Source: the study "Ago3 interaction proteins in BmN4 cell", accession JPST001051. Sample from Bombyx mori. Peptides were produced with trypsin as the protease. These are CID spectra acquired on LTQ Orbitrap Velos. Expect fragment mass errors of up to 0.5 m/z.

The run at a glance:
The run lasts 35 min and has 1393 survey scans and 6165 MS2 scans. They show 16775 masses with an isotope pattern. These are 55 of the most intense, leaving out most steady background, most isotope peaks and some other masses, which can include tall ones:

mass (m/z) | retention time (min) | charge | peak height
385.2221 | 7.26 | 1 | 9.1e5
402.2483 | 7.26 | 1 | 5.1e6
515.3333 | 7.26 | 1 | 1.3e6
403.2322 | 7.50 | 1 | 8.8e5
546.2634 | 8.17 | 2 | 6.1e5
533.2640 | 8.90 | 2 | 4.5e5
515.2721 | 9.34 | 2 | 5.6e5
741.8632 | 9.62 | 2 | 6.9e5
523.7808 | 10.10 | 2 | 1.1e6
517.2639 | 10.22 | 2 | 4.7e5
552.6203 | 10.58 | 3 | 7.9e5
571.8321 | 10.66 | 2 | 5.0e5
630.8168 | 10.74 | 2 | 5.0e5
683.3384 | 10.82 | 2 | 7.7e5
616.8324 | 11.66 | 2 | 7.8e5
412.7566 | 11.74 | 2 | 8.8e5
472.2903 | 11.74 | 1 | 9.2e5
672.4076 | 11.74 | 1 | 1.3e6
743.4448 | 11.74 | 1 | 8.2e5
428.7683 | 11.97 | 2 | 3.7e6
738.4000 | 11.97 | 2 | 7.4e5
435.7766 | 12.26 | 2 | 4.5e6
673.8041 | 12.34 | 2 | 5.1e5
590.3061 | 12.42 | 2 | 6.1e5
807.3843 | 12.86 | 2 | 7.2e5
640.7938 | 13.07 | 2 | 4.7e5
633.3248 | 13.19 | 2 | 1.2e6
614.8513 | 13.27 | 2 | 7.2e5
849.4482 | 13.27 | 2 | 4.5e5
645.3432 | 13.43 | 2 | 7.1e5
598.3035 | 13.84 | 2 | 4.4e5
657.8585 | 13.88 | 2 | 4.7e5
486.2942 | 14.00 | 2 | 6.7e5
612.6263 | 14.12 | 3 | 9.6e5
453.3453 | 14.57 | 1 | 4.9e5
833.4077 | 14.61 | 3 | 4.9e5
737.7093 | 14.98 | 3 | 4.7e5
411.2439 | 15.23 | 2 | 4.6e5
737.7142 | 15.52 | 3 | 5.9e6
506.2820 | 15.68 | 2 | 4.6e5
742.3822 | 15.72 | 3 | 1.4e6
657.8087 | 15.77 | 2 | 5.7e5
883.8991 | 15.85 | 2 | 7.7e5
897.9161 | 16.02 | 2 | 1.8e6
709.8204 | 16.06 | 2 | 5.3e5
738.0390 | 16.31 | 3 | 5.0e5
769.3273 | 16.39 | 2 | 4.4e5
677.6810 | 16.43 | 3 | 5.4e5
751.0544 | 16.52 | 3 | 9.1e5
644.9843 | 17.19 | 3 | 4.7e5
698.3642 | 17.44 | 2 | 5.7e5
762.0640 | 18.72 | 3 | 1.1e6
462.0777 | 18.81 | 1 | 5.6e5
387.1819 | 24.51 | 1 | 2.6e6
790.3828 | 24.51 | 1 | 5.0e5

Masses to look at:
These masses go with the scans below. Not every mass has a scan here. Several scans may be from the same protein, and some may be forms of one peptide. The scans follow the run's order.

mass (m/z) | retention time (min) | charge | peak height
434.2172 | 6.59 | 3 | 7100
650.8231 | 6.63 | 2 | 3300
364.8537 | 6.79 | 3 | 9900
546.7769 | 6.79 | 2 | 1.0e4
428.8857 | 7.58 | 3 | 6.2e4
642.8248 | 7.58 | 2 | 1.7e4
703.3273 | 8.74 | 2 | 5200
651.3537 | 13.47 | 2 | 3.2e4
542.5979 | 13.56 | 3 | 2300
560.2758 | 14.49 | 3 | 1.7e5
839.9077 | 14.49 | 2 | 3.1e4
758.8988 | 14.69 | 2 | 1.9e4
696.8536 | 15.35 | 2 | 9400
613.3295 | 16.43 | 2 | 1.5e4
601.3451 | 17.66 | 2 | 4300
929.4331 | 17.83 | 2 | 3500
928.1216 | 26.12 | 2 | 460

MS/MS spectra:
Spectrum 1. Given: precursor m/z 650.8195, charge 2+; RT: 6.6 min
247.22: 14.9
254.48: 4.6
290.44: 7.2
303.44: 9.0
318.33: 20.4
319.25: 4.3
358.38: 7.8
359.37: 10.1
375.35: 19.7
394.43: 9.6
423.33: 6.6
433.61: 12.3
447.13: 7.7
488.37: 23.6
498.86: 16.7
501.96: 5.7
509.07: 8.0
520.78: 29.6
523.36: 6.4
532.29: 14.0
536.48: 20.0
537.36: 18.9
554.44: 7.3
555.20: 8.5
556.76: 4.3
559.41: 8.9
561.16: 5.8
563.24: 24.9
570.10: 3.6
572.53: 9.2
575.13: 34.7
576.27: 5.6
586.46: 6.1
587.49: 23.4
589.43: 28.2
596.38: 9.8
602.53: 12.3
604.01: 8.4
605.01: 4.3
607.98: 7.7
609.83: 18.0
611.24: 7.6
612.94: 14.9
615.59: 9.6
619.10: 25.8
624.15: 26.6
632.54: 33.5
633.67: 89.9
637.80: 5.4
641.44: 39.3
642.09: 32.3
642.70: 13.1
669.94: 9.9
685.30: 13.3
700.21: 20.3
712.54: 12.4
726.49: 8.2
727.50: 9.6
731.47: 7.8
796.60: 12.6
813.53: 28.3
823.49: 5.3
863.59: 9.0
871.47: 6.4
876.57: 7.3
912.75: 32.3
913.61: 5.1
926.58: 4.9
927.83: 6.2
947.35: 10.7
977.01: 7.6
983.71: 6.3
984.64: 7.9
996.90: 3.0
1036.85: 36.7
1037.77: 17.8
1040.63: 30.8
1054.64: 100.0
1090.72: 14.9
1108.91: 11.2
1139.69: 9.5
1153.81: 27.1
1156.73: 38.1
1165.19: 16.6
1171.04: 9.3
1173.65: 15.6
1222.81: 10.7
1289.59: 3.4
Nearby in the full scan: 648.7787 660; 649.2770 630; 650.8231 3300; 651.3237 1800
Possible peptides:
#1 VM(ox)AAGEHTINNK (firm, 99%)
Labelled peaks: b_2 (247.22), b_3 (318.33), y_3-17 (358.38), y_3 (375.35), y_4 (488.37), y_5 (589.43), p-18^2 (641.44), b_7 (712.54), y_6 (726.49), b_8 (813.53), y_8 (912.75), y_8 iso1 (913.61), b_9 (926.58), y_9 (983.71), b_10 (1040.63), y_10 (1054.64)

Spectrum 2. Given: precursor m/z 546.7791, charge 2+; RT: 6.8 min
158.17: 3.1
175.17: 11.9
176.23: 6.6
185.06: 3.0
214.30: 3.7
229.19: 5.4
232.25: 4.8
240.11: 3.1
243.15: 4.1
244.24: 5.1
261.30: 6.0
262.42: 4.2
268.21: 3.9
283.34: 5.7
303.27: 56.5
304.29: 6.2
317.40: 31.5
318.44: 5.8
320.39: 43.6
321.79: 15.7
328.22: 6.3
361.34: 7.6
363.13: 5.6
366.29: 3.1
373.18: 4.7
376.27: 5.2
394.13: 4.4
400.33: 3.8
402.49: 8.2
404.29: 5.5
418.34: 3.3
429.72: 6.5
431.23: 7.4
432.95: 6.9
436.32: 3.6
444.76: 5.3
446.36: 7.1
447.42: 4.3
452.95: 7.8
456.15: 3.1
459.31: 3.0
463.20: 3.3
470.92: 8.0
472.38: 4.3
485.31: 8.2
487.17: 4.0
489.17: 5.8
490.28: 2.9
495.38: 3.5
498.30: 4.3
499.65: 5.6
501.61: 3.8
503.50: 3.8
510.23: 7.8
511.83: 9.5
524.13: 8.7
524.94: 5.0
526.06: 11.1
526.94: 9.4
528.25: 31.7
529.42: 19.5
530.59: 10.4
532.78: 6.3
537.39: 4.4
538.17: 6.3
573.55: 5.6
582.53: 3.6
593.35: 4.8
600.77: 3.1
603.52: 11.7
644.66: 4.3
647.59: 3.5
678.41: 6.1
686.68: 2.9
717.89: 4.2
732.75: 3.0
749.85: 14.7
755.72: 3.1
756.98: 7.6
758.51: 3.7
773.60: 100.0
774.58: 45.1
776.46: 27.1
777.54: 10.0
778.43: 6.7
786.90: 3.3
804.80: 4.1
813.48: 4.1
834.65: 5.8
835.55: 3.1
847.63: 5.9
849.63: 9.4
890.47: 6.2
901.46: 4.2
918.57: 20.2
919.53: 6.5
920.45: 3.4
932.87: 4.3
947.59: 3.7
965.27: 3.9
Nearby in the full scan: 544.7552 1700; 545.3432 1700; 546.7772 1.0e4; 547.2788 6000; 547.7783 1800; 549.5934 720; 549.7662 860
Possible peptides:
#1 YRPETEAAR (good, 85%)
Labelled peaks: y_1 (175.17), b_2-17 (303.27), y_3 (317.40), b_2 (320.39), b_3-17 (400.33), y_4 (446.36), b_5 (647.59), b_6-18 (758.51), y_7 (773.60), y_7 iso1 (774.58), b_6 (776.46), b_6 iso1 (777.54), b_7 (847.63), b_8 (918.57), b_8 iso1 (919.53)

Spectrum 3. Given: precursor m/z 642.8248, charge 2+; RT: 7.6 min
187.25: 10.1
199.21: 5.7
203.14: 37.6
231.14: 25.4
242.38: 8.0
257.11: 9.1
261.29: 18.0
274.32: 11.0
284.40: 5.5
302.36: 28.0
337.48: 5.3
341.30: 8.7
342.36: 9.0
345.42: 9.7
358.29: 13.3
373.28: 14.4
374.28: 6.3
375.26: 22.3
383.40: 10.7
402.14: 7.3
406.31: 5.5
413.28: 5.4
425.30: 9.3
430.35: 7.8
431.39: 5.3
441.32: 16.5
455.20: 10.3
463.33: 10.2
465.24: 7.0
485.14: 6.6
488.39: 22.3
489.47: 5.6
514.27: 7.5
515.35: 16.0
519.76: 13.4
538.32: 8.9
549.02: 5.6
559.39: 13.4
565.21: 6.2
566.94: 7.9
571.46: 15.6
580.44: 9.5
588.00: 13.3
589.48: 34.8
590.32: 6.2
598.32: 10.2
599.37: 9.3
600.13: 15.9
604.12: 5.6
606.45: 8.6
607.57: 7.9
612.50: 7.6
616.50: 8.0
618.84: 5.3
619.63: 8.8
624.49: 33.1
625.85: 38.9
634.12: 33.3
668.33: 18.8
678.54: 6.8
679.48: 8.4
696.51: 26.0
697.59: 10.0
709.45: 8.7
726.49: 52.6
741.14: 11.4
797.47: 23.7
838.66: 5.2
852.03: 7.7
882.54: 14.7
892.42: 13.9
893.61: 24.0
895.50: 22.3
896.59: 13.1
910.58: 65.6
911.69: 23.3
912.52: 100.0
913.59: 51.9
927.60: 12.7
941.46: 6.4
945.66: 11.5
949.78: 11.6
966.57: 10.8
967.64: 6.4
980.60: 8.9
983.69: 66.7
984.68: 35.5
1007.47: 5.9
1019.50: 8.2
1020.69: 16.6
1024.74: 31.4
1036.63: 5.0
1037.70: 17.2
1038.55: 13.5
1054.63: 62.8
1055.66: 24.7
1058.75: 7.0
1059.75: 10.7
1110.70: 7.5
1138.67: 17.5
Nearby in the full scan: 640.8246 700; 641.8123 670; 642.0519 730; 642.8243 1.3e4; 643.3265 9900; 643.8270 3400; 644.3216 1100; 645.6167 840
Relative to scan 1, the neutral mass is about 15.99 Da lighter. The peaks in common include scan 1's y_3, y_4, y_5, y_6, y_8, y_9 and y_10. Shifted by that mass: scan 1's b_2 to 231.14, b_3 to 302.36, b_7 to 696.51, b_8 to 797.47, b_9 to 910.58.
Possible peptides:
#1 VMAAGEHTINNK (firm, 99%)
Labelled peaks: a_2 (203.14), b_2 (231.14), y_2 (261.29), a_3 (274.32), b_3-18 (284.40), b_3 (302.36), y_3-17 (358.29), b_4 (373.28), y_3 (375.26), b_5-17 (413.28), b_5 (430.35), y_4 (488.39), y_4 iso1 (489.47), b_6 (559.39), y_5-18 (571.46), y_5 (589.48), y_5 iso1 (590.32), p-18^2 (634.12), b_7-18 (678.54), b_7 (696.51), b_7 iso1 (697.59), y_6-17 (709.45), y_6 (726.49), b_8 (797.47), a_9 (882.54), y_8-17 (895.50), y_8-17 iso1 (896.59), b_9 (910.58), b_9 iso1 (911.69), y_8 (912.52), y_8 iso1 (913.59), y_9-17 (966.57), y_9-17 iso1 (967.64), y_9 (983.69), y_9 iso1 (984.68), b_10 (1024.74), y_10-18 (1036.63), y_10 (1054.63), y_10 iso1 (1055.66), a_11 (1110.70), b_11 (1138.67)

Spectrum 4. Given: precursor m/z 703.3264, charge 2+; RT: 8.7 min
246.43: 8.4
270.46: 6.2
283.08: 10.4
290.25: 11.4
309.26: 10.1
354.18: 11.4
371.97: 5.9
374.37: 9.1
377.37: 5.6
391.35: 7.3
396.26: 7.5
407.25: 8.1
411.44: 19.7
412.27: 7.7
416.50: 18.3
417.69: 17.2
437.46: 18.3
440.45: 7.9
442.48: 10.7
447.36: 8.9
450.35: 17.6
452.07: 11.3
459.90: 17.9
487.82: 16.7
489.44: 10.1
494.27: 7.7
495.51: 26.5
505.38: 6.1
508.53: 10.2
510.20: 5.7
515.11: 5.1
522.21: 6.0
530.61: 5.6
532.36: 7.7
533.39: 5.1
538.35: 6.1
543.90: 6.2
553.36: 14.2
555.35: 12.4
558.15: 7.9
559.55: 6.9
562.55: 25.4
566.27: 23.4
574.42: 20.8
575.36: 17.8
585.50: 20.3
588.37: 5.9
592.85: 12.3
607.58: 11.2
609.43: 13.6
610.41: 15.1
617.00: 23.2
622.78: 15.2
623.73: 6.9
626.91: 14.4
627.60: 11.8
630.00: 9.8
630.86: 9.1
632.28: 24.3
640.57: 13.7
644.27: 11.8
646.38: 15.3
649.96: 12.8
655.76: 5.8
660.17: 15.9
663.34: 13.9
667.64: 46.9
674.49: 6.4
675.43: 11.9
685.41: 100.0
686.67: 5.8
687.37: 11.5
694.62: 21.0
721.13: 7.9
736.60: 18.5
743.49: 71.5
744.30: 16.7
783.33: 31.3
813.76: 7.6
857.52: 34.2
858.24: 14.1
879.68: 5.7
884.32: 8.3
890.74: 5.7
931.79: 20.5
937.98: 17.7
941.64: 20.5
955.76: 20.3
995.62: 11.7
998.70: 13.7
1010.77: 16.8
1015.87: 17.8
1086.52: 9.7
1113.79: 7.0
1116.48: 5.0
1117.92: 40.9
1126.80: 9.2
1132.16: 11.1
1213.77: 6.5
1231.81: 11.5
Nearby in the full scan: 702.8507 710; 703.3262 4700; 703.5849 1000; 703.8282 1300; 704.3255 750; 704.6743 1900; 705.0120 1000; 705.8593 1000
Possible peptides:
#1 EC(cam)TGTNPDASVVR (fair, 75%)
Labelled peaks: b_2 (290.25), b_3 (391.35), y_10^2 (508.53), y_6 (646.38), b_6 (663.34), p-18^2 (694.62), y_7 (743.49), y_7 iso1 (744.30), y_8 (857.52), b_12-18 (1213.77)

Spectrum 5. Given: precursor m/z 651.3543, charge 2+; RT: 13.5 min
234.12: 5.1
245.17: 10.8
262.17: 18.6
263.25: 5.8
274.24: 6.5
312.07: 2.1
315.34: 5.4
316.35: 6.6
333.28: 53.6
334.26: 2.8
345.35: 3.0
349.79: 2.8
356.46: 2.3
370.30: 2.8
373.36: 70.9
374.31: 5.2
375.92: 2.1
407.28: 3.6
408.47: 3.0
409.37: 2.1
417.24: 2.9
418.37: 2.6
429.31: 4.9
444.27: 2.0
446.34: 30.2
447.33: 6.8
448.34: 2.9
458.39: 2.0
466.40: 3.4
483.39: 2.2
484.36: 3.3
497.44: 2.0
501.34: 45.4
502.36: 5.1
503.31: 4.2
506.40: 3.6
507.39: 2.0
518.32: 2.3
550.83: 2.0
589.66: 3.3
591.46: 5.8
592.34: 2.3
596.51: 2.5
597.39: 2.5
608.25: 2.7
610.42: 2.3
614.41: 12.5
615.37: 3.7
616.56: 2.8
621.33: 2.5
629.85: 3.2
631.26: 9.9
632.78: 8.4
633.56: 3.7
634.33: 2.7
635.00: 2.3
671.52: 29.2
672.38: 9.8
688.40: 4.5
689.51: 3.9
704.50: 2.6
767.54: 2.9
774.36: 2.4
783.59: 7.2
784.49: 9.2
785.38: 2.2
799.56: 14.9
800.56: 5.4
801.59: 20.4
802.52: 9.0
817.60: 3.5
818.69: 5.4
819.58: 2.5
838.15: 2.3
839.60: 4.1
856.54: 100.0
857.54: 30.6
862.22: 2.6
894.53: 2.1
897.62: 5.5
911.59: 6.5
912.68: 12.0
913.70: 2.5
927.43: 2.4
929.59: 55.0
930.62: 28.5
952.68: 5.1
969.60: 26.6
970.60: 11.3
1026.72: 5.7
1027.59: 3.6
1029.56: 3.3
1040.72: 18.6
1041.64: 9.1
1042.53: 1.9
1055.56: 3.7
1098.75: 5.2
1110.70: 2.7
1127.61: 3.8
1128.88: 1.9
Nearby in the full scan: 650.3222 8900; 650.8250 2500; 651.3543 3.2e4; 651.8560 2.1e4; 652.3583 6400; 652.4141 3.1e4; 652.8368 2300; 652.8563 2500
Possible peptides:
#1 NFAIGQGIQPTR (firm, 99%)
Labelled peaks: a_2 (234.12), b_2-17 (245.17), b_2 (262.17), b_3-18 (315.34), b_3 (333.28), y_3 (373.36), y_3 iso1 (374.31), b_4-17 (429.31), b_4 (446.34), b_4 iso1 (447.33), y_4-18 (483.39), y_4-17 (484.36), y_4 (501.34), y_4 iso1 (502.36), y_5-17 (597.39), y_5 (614.41), y_5 iso1 (615.37), y_6 (671.52), y_6 iso1 (672.38), b_7 (688.40), b_8-18 (783.59), b_8-17 (784.49), b_8-17 iso1 (785.38), y_7 (799.56), y_7 iso1 (800.56), b_8 (801.59), b_8 iso1 (802.52), y_8 (856.54), y_8 iso1 (857.54), b_9-18 (911.59), b_9 (929.59), b_9 iso1 (930.62), y_9 (969.60), y_9 iso1 (970.60), b_10 (1026.72), b_10 iso1 (1027.59), y_10 (1040.72), y_10 iso1 (1041.64), b_11-17 (1110.70), b_11 (1127.61)

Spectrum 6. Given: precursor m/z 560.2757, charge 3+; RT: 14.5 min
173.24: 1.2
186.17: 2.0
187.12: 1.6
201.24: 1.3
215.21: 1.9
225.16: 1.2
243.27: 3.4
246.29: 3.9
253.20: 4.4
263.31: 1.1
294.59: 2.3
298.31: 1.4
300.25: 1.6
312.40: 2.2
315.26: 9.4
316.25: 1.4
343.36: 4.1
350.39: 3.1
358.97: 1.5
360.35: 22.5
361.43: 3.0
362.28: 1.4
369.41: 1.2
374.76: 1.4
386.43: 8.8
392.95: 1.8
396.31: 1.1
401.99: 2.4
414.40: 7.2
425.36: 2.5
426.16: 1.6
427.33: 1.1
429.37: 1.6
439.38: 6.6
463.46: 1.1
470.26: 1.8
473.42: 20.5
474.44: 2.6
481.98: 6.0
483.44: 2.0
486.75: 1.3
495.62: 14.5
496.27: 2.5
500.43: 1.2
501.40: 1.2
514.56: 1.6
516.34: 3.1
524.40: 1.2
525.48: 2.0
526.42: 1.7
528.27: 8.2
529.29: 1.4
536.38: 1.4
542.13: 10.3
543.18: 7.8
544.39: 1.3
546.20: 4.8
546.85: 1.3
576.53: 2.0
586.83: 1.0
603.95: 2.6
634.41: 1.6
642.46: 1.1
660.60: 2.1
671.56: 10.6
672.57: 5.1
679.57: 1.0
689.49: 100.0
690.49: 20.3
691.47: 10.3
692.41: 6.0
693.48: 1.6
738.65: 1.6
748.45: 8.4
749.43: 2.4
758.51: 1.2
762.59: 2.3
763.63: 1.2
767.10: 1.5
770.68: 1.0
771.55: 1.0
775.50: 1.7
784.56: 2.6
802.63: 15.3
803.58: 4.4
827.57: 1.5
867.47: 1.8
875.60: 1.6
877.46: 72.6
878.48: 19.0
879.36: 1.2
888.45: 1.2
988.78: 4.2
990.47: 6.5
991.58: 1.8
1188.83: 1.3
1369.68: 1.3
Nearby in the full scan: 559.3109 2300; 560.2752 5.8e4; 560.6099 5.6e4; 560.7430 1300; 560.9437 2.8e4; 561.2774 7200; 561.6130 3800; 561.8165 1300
Possible peptides:
#1 DHFGAYGEIESINVK (firm, 99%)
Labelled peaks: y_2 (246.29), b_2 (253.20), y_3-17 (343.36), y_3 (360.35), y_3 iso1 (361.43), y_7^2 (401.99), y_4 (473.42), y_4 iso1 (474.44), b_5 (528.27), b_5 iso1 (529.29), b_11^2 (603.95), b_12^2 (660.60), y_6-18 (671.56), y_6-18 iso1 (672.57), y_6 (689.49), y_6 iso1 (690.49), b_7 (748.45), b_7 iso1 (749.43), y_7-18 (784.56), y_7 (802.63), y_7 iso1 (803.58), b_8 (877.46), b_8 iso1 (878.48), y_9 (988.78), b_9 (990.47), b_9 iso1 (991.58)

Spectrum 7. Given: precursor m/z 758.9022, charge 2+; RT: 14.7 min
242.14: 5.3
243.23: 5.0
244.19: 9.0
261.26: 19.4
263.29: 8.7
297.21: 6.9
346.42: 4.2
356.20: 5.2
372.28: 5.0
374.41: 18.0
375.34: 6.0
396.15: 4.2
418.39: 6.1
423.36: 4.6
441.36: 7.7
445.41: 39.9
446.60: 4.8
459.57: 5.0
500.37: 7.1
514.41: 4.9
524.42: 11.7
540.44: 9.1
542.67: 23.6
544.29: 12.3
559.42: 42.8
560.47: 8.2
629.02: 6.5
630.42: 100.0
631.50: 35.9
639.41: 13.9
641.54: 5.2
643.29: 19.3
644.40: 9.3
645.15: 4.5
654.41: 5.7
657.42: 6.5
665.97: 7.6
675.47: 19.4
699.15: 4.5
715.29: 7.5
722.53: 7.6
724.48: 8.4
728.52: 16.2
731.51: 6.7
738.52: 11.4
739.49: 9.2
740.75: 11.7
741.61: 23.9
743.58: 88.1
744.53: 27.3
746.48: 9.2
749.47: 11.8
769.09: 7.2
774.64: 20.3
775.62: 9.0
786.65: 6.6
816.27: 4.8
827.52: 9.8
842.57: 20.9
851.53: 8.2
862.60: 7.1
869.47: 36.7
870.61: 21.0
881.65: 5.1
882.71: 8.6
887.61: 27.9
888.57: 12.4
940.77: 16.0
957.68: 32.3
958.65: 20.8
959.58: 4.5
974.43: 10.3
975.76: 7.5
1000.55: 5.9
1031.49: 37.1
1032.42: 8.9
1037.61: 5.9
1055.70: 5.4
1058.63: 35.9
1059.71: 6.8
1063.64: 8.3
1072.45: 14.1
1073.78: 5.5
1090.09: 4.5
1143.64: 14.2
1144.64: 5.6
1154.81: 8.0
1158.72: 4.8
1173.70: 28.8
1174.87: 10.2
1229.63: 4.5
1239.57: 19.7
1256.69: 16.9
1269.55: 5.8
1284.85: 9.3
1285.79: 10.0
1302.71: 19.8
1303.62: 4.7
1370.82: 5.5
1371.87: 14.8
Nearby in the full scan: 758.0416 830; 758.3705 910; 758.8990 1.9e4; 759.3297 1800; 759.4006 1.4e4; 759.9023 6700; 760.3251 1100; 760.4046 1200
Possible peptides:
#1 LTEDTDVIANALNK (firm, 99%)
Labelled peaks: y_2-17 (244.19), y_2 (261.26), y_3 (374.41), y_3 iso1 (375.34), b_4-18 (441.36), y_4 (445.41), y_4 iso1 (446.60), y_5 (559.42), y_6 (630.42), y_6 iso1 (631.50), b_6-18 (657.42), b_6 (675.47), y_7 (743.58), y_7 iso1 (744.53), b_7 (774.64), b_7 iso1 (775.62), y_8 (842.57), b_8-18 (869.47), b_8-18 iso1 (870.61), b_8 (887.61), b_8 iso1 (888.57), y_9 (957.68), b_10-17 (1055.70), y_10 (1058.63), y_10 iso1 (1059.71), b_10 (1072.45), b_11 (1143.64), b_11 iso1 (1144.64), y_11 (1173.70), y_11 iso1 (1174.87), b_12 (1256.69), y_12-18 (1284.85), y_12-17 (1285.79), y_12 (1302.71), y_12 iso1 (1303.62), b_13 (1370.82)

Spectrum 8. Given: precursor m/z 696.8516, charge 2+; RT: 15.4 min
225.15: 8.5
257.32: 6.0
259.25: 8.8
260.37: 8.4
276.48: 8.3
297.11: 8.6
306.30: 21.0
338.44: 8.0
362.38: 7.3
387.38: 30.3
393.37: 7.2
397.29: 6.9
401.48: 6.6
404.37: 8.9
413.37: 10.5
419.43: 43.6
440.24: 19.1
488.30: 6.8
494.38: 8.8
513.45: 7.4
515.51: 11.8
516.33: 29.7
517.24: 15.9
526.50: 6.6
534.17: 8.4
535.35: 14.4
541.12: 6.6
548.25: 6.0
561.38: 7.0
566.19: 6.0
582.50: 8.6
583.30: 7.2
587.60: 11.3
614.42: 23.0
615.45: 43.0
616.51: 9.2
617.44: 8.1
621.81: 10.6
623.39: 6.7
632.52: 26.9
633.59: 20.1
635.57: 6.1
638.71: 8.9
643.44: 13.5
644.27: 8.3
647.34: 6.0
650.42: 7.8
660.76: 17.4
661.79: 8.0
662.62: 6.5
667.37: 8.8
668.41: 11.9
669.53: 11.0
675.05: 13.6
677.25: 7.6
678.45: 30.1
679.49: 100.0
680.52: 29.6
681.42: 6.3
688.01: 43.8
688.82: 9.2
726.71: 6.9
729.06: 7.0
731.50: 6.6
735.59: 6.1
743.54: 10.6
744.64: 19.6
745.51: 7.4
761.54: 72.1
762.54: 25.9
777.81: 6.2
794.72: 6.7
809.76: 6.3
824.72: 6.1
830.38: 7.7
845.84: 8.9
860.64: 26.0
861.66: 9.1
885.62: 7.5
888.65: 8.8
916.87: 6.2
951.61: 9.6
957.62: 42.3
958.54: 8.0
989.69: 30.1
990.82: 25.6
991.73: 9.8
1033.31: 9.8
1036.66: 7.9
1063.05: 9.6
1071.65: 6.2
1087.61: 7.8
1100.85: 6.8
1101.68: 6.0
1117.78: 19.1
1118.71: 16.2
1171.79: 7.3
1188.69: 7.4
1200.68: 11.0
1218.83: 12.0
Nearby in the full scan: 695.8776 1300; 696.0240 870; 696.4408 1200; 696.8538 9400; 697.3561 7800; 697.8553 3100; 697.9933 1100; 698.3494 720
Possible peptides:
#1 QFQEVENVIMR (firm, 99%)
Labelled peaks: b_2-17 (259.25), y_2 (306.30), b_3-17 (387.38), y_3-18 (401.48), b_3 (404.37), y_3 (419.43), b_4-17 (516.33), b_5-18 (614.42), b_5-17 or y_5-17 (615.45), y_5 (632.52), p-18^2 (688.01), b_6-18 or y_6-18 (743.54), y_6 (761.54), y_6 iso1 (762.54), y_7 (860.64), y_7 iso1 (861.66), b_8-17 (957.62), b_8-17 iso1 (958.54), y_8 (989.69), b_9 (1087.61), y_9 (1117.78), y_9 iso1 (1118.71), b_10-18 (1200.68), b_10 (1218.83)

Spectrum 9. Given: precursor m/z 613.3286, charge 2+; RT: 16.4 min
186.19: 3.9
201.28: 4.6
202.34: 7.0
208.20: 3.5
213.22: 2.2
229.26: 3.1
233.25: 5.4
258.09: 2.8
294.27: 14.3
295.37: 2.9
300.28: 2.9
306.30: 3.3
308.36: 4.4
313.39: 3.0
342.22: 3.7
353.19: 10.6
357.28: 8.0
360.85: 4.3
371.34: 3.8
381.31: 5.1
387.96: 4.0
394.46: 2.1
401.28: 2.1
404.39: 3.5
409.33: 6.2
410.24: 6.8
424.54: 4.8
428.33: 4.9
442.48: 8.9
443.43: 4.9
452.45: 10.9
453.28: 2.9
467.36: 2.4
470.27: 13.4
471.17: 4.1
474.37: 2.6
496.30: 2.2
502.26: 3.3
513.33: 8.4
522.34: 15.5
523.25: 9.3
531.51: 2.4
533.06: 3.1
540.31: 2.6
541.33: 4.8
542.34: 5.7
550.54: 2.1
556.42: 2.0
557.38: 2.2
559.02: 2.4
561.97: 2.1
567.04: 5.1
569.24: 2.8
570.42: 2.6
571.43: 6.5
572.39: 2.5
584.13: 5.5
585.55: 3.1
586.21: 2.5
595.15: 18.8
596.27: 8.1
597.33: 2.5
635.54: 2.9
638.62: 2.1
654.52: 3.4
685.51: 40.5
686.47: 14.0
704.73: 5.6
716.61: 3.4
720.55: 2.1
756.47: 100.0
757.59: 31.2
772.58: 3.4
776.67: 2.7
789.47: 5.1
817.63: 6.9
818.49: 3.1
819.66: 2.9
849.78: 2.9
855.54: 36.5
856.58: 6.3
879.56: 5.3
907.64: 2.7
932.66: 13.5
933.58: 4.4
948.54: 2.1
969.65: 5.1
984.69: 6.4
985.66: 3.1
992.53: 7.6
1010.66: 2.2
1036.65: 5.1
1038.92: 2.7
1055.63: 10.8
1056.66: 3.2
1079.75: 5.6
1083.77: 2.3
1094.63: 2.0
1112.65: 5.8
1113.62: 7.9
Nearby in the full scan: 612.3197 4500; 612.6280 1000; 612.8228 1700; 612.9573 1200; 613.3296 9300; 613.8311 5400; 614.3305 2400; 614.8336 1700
Possible peptides:
#1 LGAEVAYIDFK (firm, 99%)
Labelled peaks: y_2 (294.27), b_4-18 (353.19), b_4 (371.34), y_3 (409.33), b_5-18 (452.45), b_5-18 iso1 (453.28), b_5 (470.27), b_5 iso1 (471.17), a_6 (513.33), y_4 (522.34), b_6 (541.33), y_5 (685.51), y_6 (756.47), y_6 iso1 (757.59), y_7 (855.54), y_7 iso1 (856.58), b_9 (932.66), b_9 iso1 (933.58), y_9 (1055.63), y_9 iso1 (1056.66), y_10-18 (1094.63), y_10 (1112.65)

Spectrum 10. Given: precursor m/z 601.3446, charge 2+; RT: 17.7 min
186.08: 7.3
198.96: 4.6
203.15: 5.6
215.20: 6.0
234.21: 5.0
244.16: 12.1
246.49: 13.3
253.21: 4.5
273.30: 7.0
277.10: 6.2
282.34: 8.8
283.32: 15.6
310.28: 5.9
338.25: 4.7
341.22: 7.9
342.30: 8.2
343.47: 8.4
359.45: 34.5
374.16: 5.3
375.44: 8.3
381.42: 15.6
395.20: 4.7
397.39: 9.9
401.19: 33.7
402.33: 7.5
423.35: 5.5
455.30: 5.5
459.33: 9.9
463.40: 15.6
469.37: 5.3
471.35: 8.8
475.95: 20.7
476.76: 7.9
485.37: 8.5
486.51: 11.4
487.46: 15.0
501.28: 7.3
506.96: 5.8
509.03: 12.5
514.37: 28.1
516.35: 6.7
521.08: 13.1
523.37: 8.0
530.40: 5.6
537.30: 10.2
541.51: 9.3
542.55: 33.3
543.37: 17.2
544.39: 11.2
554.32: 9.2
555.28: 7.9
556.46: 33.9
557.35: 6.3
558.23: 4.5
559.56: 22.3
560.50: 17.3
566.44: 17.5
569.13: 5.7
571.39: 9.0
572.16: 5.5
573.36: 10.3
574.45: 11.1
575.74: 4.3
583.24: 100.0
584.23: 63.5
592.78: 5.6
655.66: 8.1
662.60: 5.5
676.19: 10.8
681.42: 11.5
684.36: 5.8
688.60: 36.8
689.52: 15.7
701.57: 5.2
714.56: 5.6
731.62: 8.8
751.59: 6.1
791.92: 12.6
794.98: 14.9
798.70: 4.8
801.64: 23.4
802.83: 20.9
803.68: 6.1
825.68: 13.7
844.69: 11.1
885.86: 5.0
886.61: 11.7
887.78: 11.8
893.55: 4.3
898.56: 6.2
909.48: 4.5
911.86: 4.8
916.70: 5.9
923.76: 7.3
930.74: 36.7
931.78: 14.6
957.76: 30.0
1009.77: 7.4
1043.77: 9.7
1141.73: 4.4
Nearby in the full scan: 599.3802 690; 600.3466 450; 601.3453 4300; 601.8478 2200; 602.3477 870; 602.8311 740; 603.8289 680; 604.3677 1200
Possible peptides:
#1 SALEIESIIAR (firm, 99%)
Labelled peaks: y_3 (359.45), b_4 or y_7^2 (401.19), a_5 (486.51), b_5 (514.37), y_5-18 (541.51), y_5-17 (542.55), y_5 (559.56), y_6 (688.60), y_6 iso1 (689.52), y_7 (801.64), b_8-18 (825.68), y_8 (930.74), y_8 iso1 (931.78), b_10-18 (1009.77), y_9 (1043.77)

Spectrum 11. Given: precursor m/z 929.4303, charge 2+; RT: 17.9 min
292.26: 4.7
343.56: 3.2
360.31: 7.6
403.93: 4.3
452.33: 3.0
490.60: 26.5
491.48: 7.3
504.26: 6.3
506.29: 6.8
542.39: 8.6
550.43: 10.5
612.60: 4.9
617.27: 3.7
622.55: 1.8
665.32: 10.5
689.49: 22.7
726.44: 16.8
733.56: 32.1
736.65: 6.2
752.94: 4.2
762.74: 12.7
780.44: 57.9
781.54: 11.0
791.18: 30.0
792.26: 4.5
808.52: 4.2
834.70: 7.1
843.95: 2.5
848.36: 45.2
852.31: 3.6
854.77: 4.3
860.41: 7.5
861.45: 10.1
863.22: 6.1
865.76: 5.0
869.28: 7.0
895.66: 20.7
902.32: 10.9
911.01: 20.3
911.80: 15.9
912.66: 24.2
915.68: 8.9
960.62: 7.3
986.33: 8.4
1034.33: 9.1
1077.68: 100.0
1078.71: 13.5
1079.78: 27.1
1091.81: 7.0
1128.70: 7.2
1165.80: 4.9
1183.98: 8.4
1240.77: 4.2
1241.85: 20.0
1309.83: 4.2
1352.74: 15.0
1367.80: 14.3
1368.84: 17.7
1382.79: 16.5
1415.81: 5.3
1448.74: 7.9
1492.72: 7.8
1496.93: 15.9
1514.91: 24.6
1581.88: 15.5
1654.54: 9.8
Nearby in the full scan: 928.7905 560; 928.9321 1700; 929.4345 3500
Possible peptides:
#1 FEDPQYPDEFVFPAR as its M+1 isotope (firm, 99%)
Labelled peaks: y_3 (343.56), y_4 (490.60), y_4 iso1 (491.48), b_5 (617.27), y_12^2 (733.56), y_6 (736.65), b_6 (780.44), b_6 iso1 (781.54), y_13^2 (791.18), b_7-17 (860.41), y_7 (865.76), y_9 (1077.68), y_9 iso1 (1078.71), b_11 (1367.80), y_11 (1368.84), y_12-17 (1448.74), b_12-18 (1496.93), b_12 (1514.91)

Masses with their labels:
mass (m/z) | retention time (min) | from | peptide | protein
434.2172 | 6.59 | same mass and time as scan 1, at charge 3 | VM(ox)AAGEHTINNK | RRM domain-containing protein (A0A8R2C640)
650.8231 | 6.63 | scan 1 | VM(ox)AAGEHTINNK | RRM domain-containing protein (A0A8R2C640)
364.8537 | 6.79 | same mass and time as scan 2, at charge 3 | YRPETEAAR | RpL7A
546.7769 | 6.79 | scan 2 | YRPETEAAR | RpL7A
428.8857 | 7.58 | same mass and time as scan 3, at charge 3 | VMAAGEHTINNK | RRM domain-containing protein (A0A8R2C640)
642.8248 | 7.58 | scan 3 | VMAAGEHTINNK | RRM domain-containing protein (A0A8R2C640)
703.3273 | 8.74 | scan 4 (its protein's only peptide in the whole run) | EC(cam)TGTNPDASVVR (uncertain) | 5'-3' exoribonuclease (A0A8R2C5U4), if the peptide is right (rests on one peptide)
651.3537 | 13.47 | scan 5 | NFAIGQGIQPTR | RpL7A
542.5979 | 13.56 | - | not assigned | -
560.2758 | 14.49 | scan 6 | DHFGAYGEIESINVK | RRM domain-containing protein (A0A8R2C640)
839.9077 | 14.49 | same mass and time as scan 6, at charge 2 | DHFGAYGEIESINVK | RRM domain-containing protein (A0A8R2C640)
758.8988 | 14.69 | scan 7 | LTEDTDVIANALNK | La protein homolog (A0A8R1WIK7)
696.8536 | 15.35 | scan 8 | QFQEVENVIMR | La protein homolog (A0A8R1WIK7)
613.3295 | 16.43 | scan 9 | LGAEVAYIDFK | La protein homolog (A0A8R1WIK7)
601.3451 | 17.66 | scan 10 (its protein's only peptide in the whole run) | SALEIESIIAR | Leucine-rich PPR motif-containing protein, mitochondrial (A0A8R2AKA1) (rests on one peptide)
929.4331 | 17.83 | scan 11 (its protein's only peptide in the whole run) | FEDPQYPDEFVFPAR as its M+1 isotope | 5'-3' exoribonuclease (A0A8R2C5U4) (rests on one peptide)
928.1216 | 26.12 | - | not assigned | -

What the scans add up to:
- Scans 1, 3 and 6: 2 peptides of RRM domain-containing protein (692750, A0A8R2C640). These scans cover residues 61-75 and 100-111 of its 324 residues.
- Scans 2 and 5: 2 peptides of 60S ribosomal protein L7a (RpL7A, Q5UAT3). These scans cover residues 40-51 and 104-112 of its 268 residues.
- Scans 7, 8 and 9: 3 peptides of La protein homolog (A0A8R1WIK7). These scans cover residues 77-90, 149-159 and 271-281 of its 380 residues.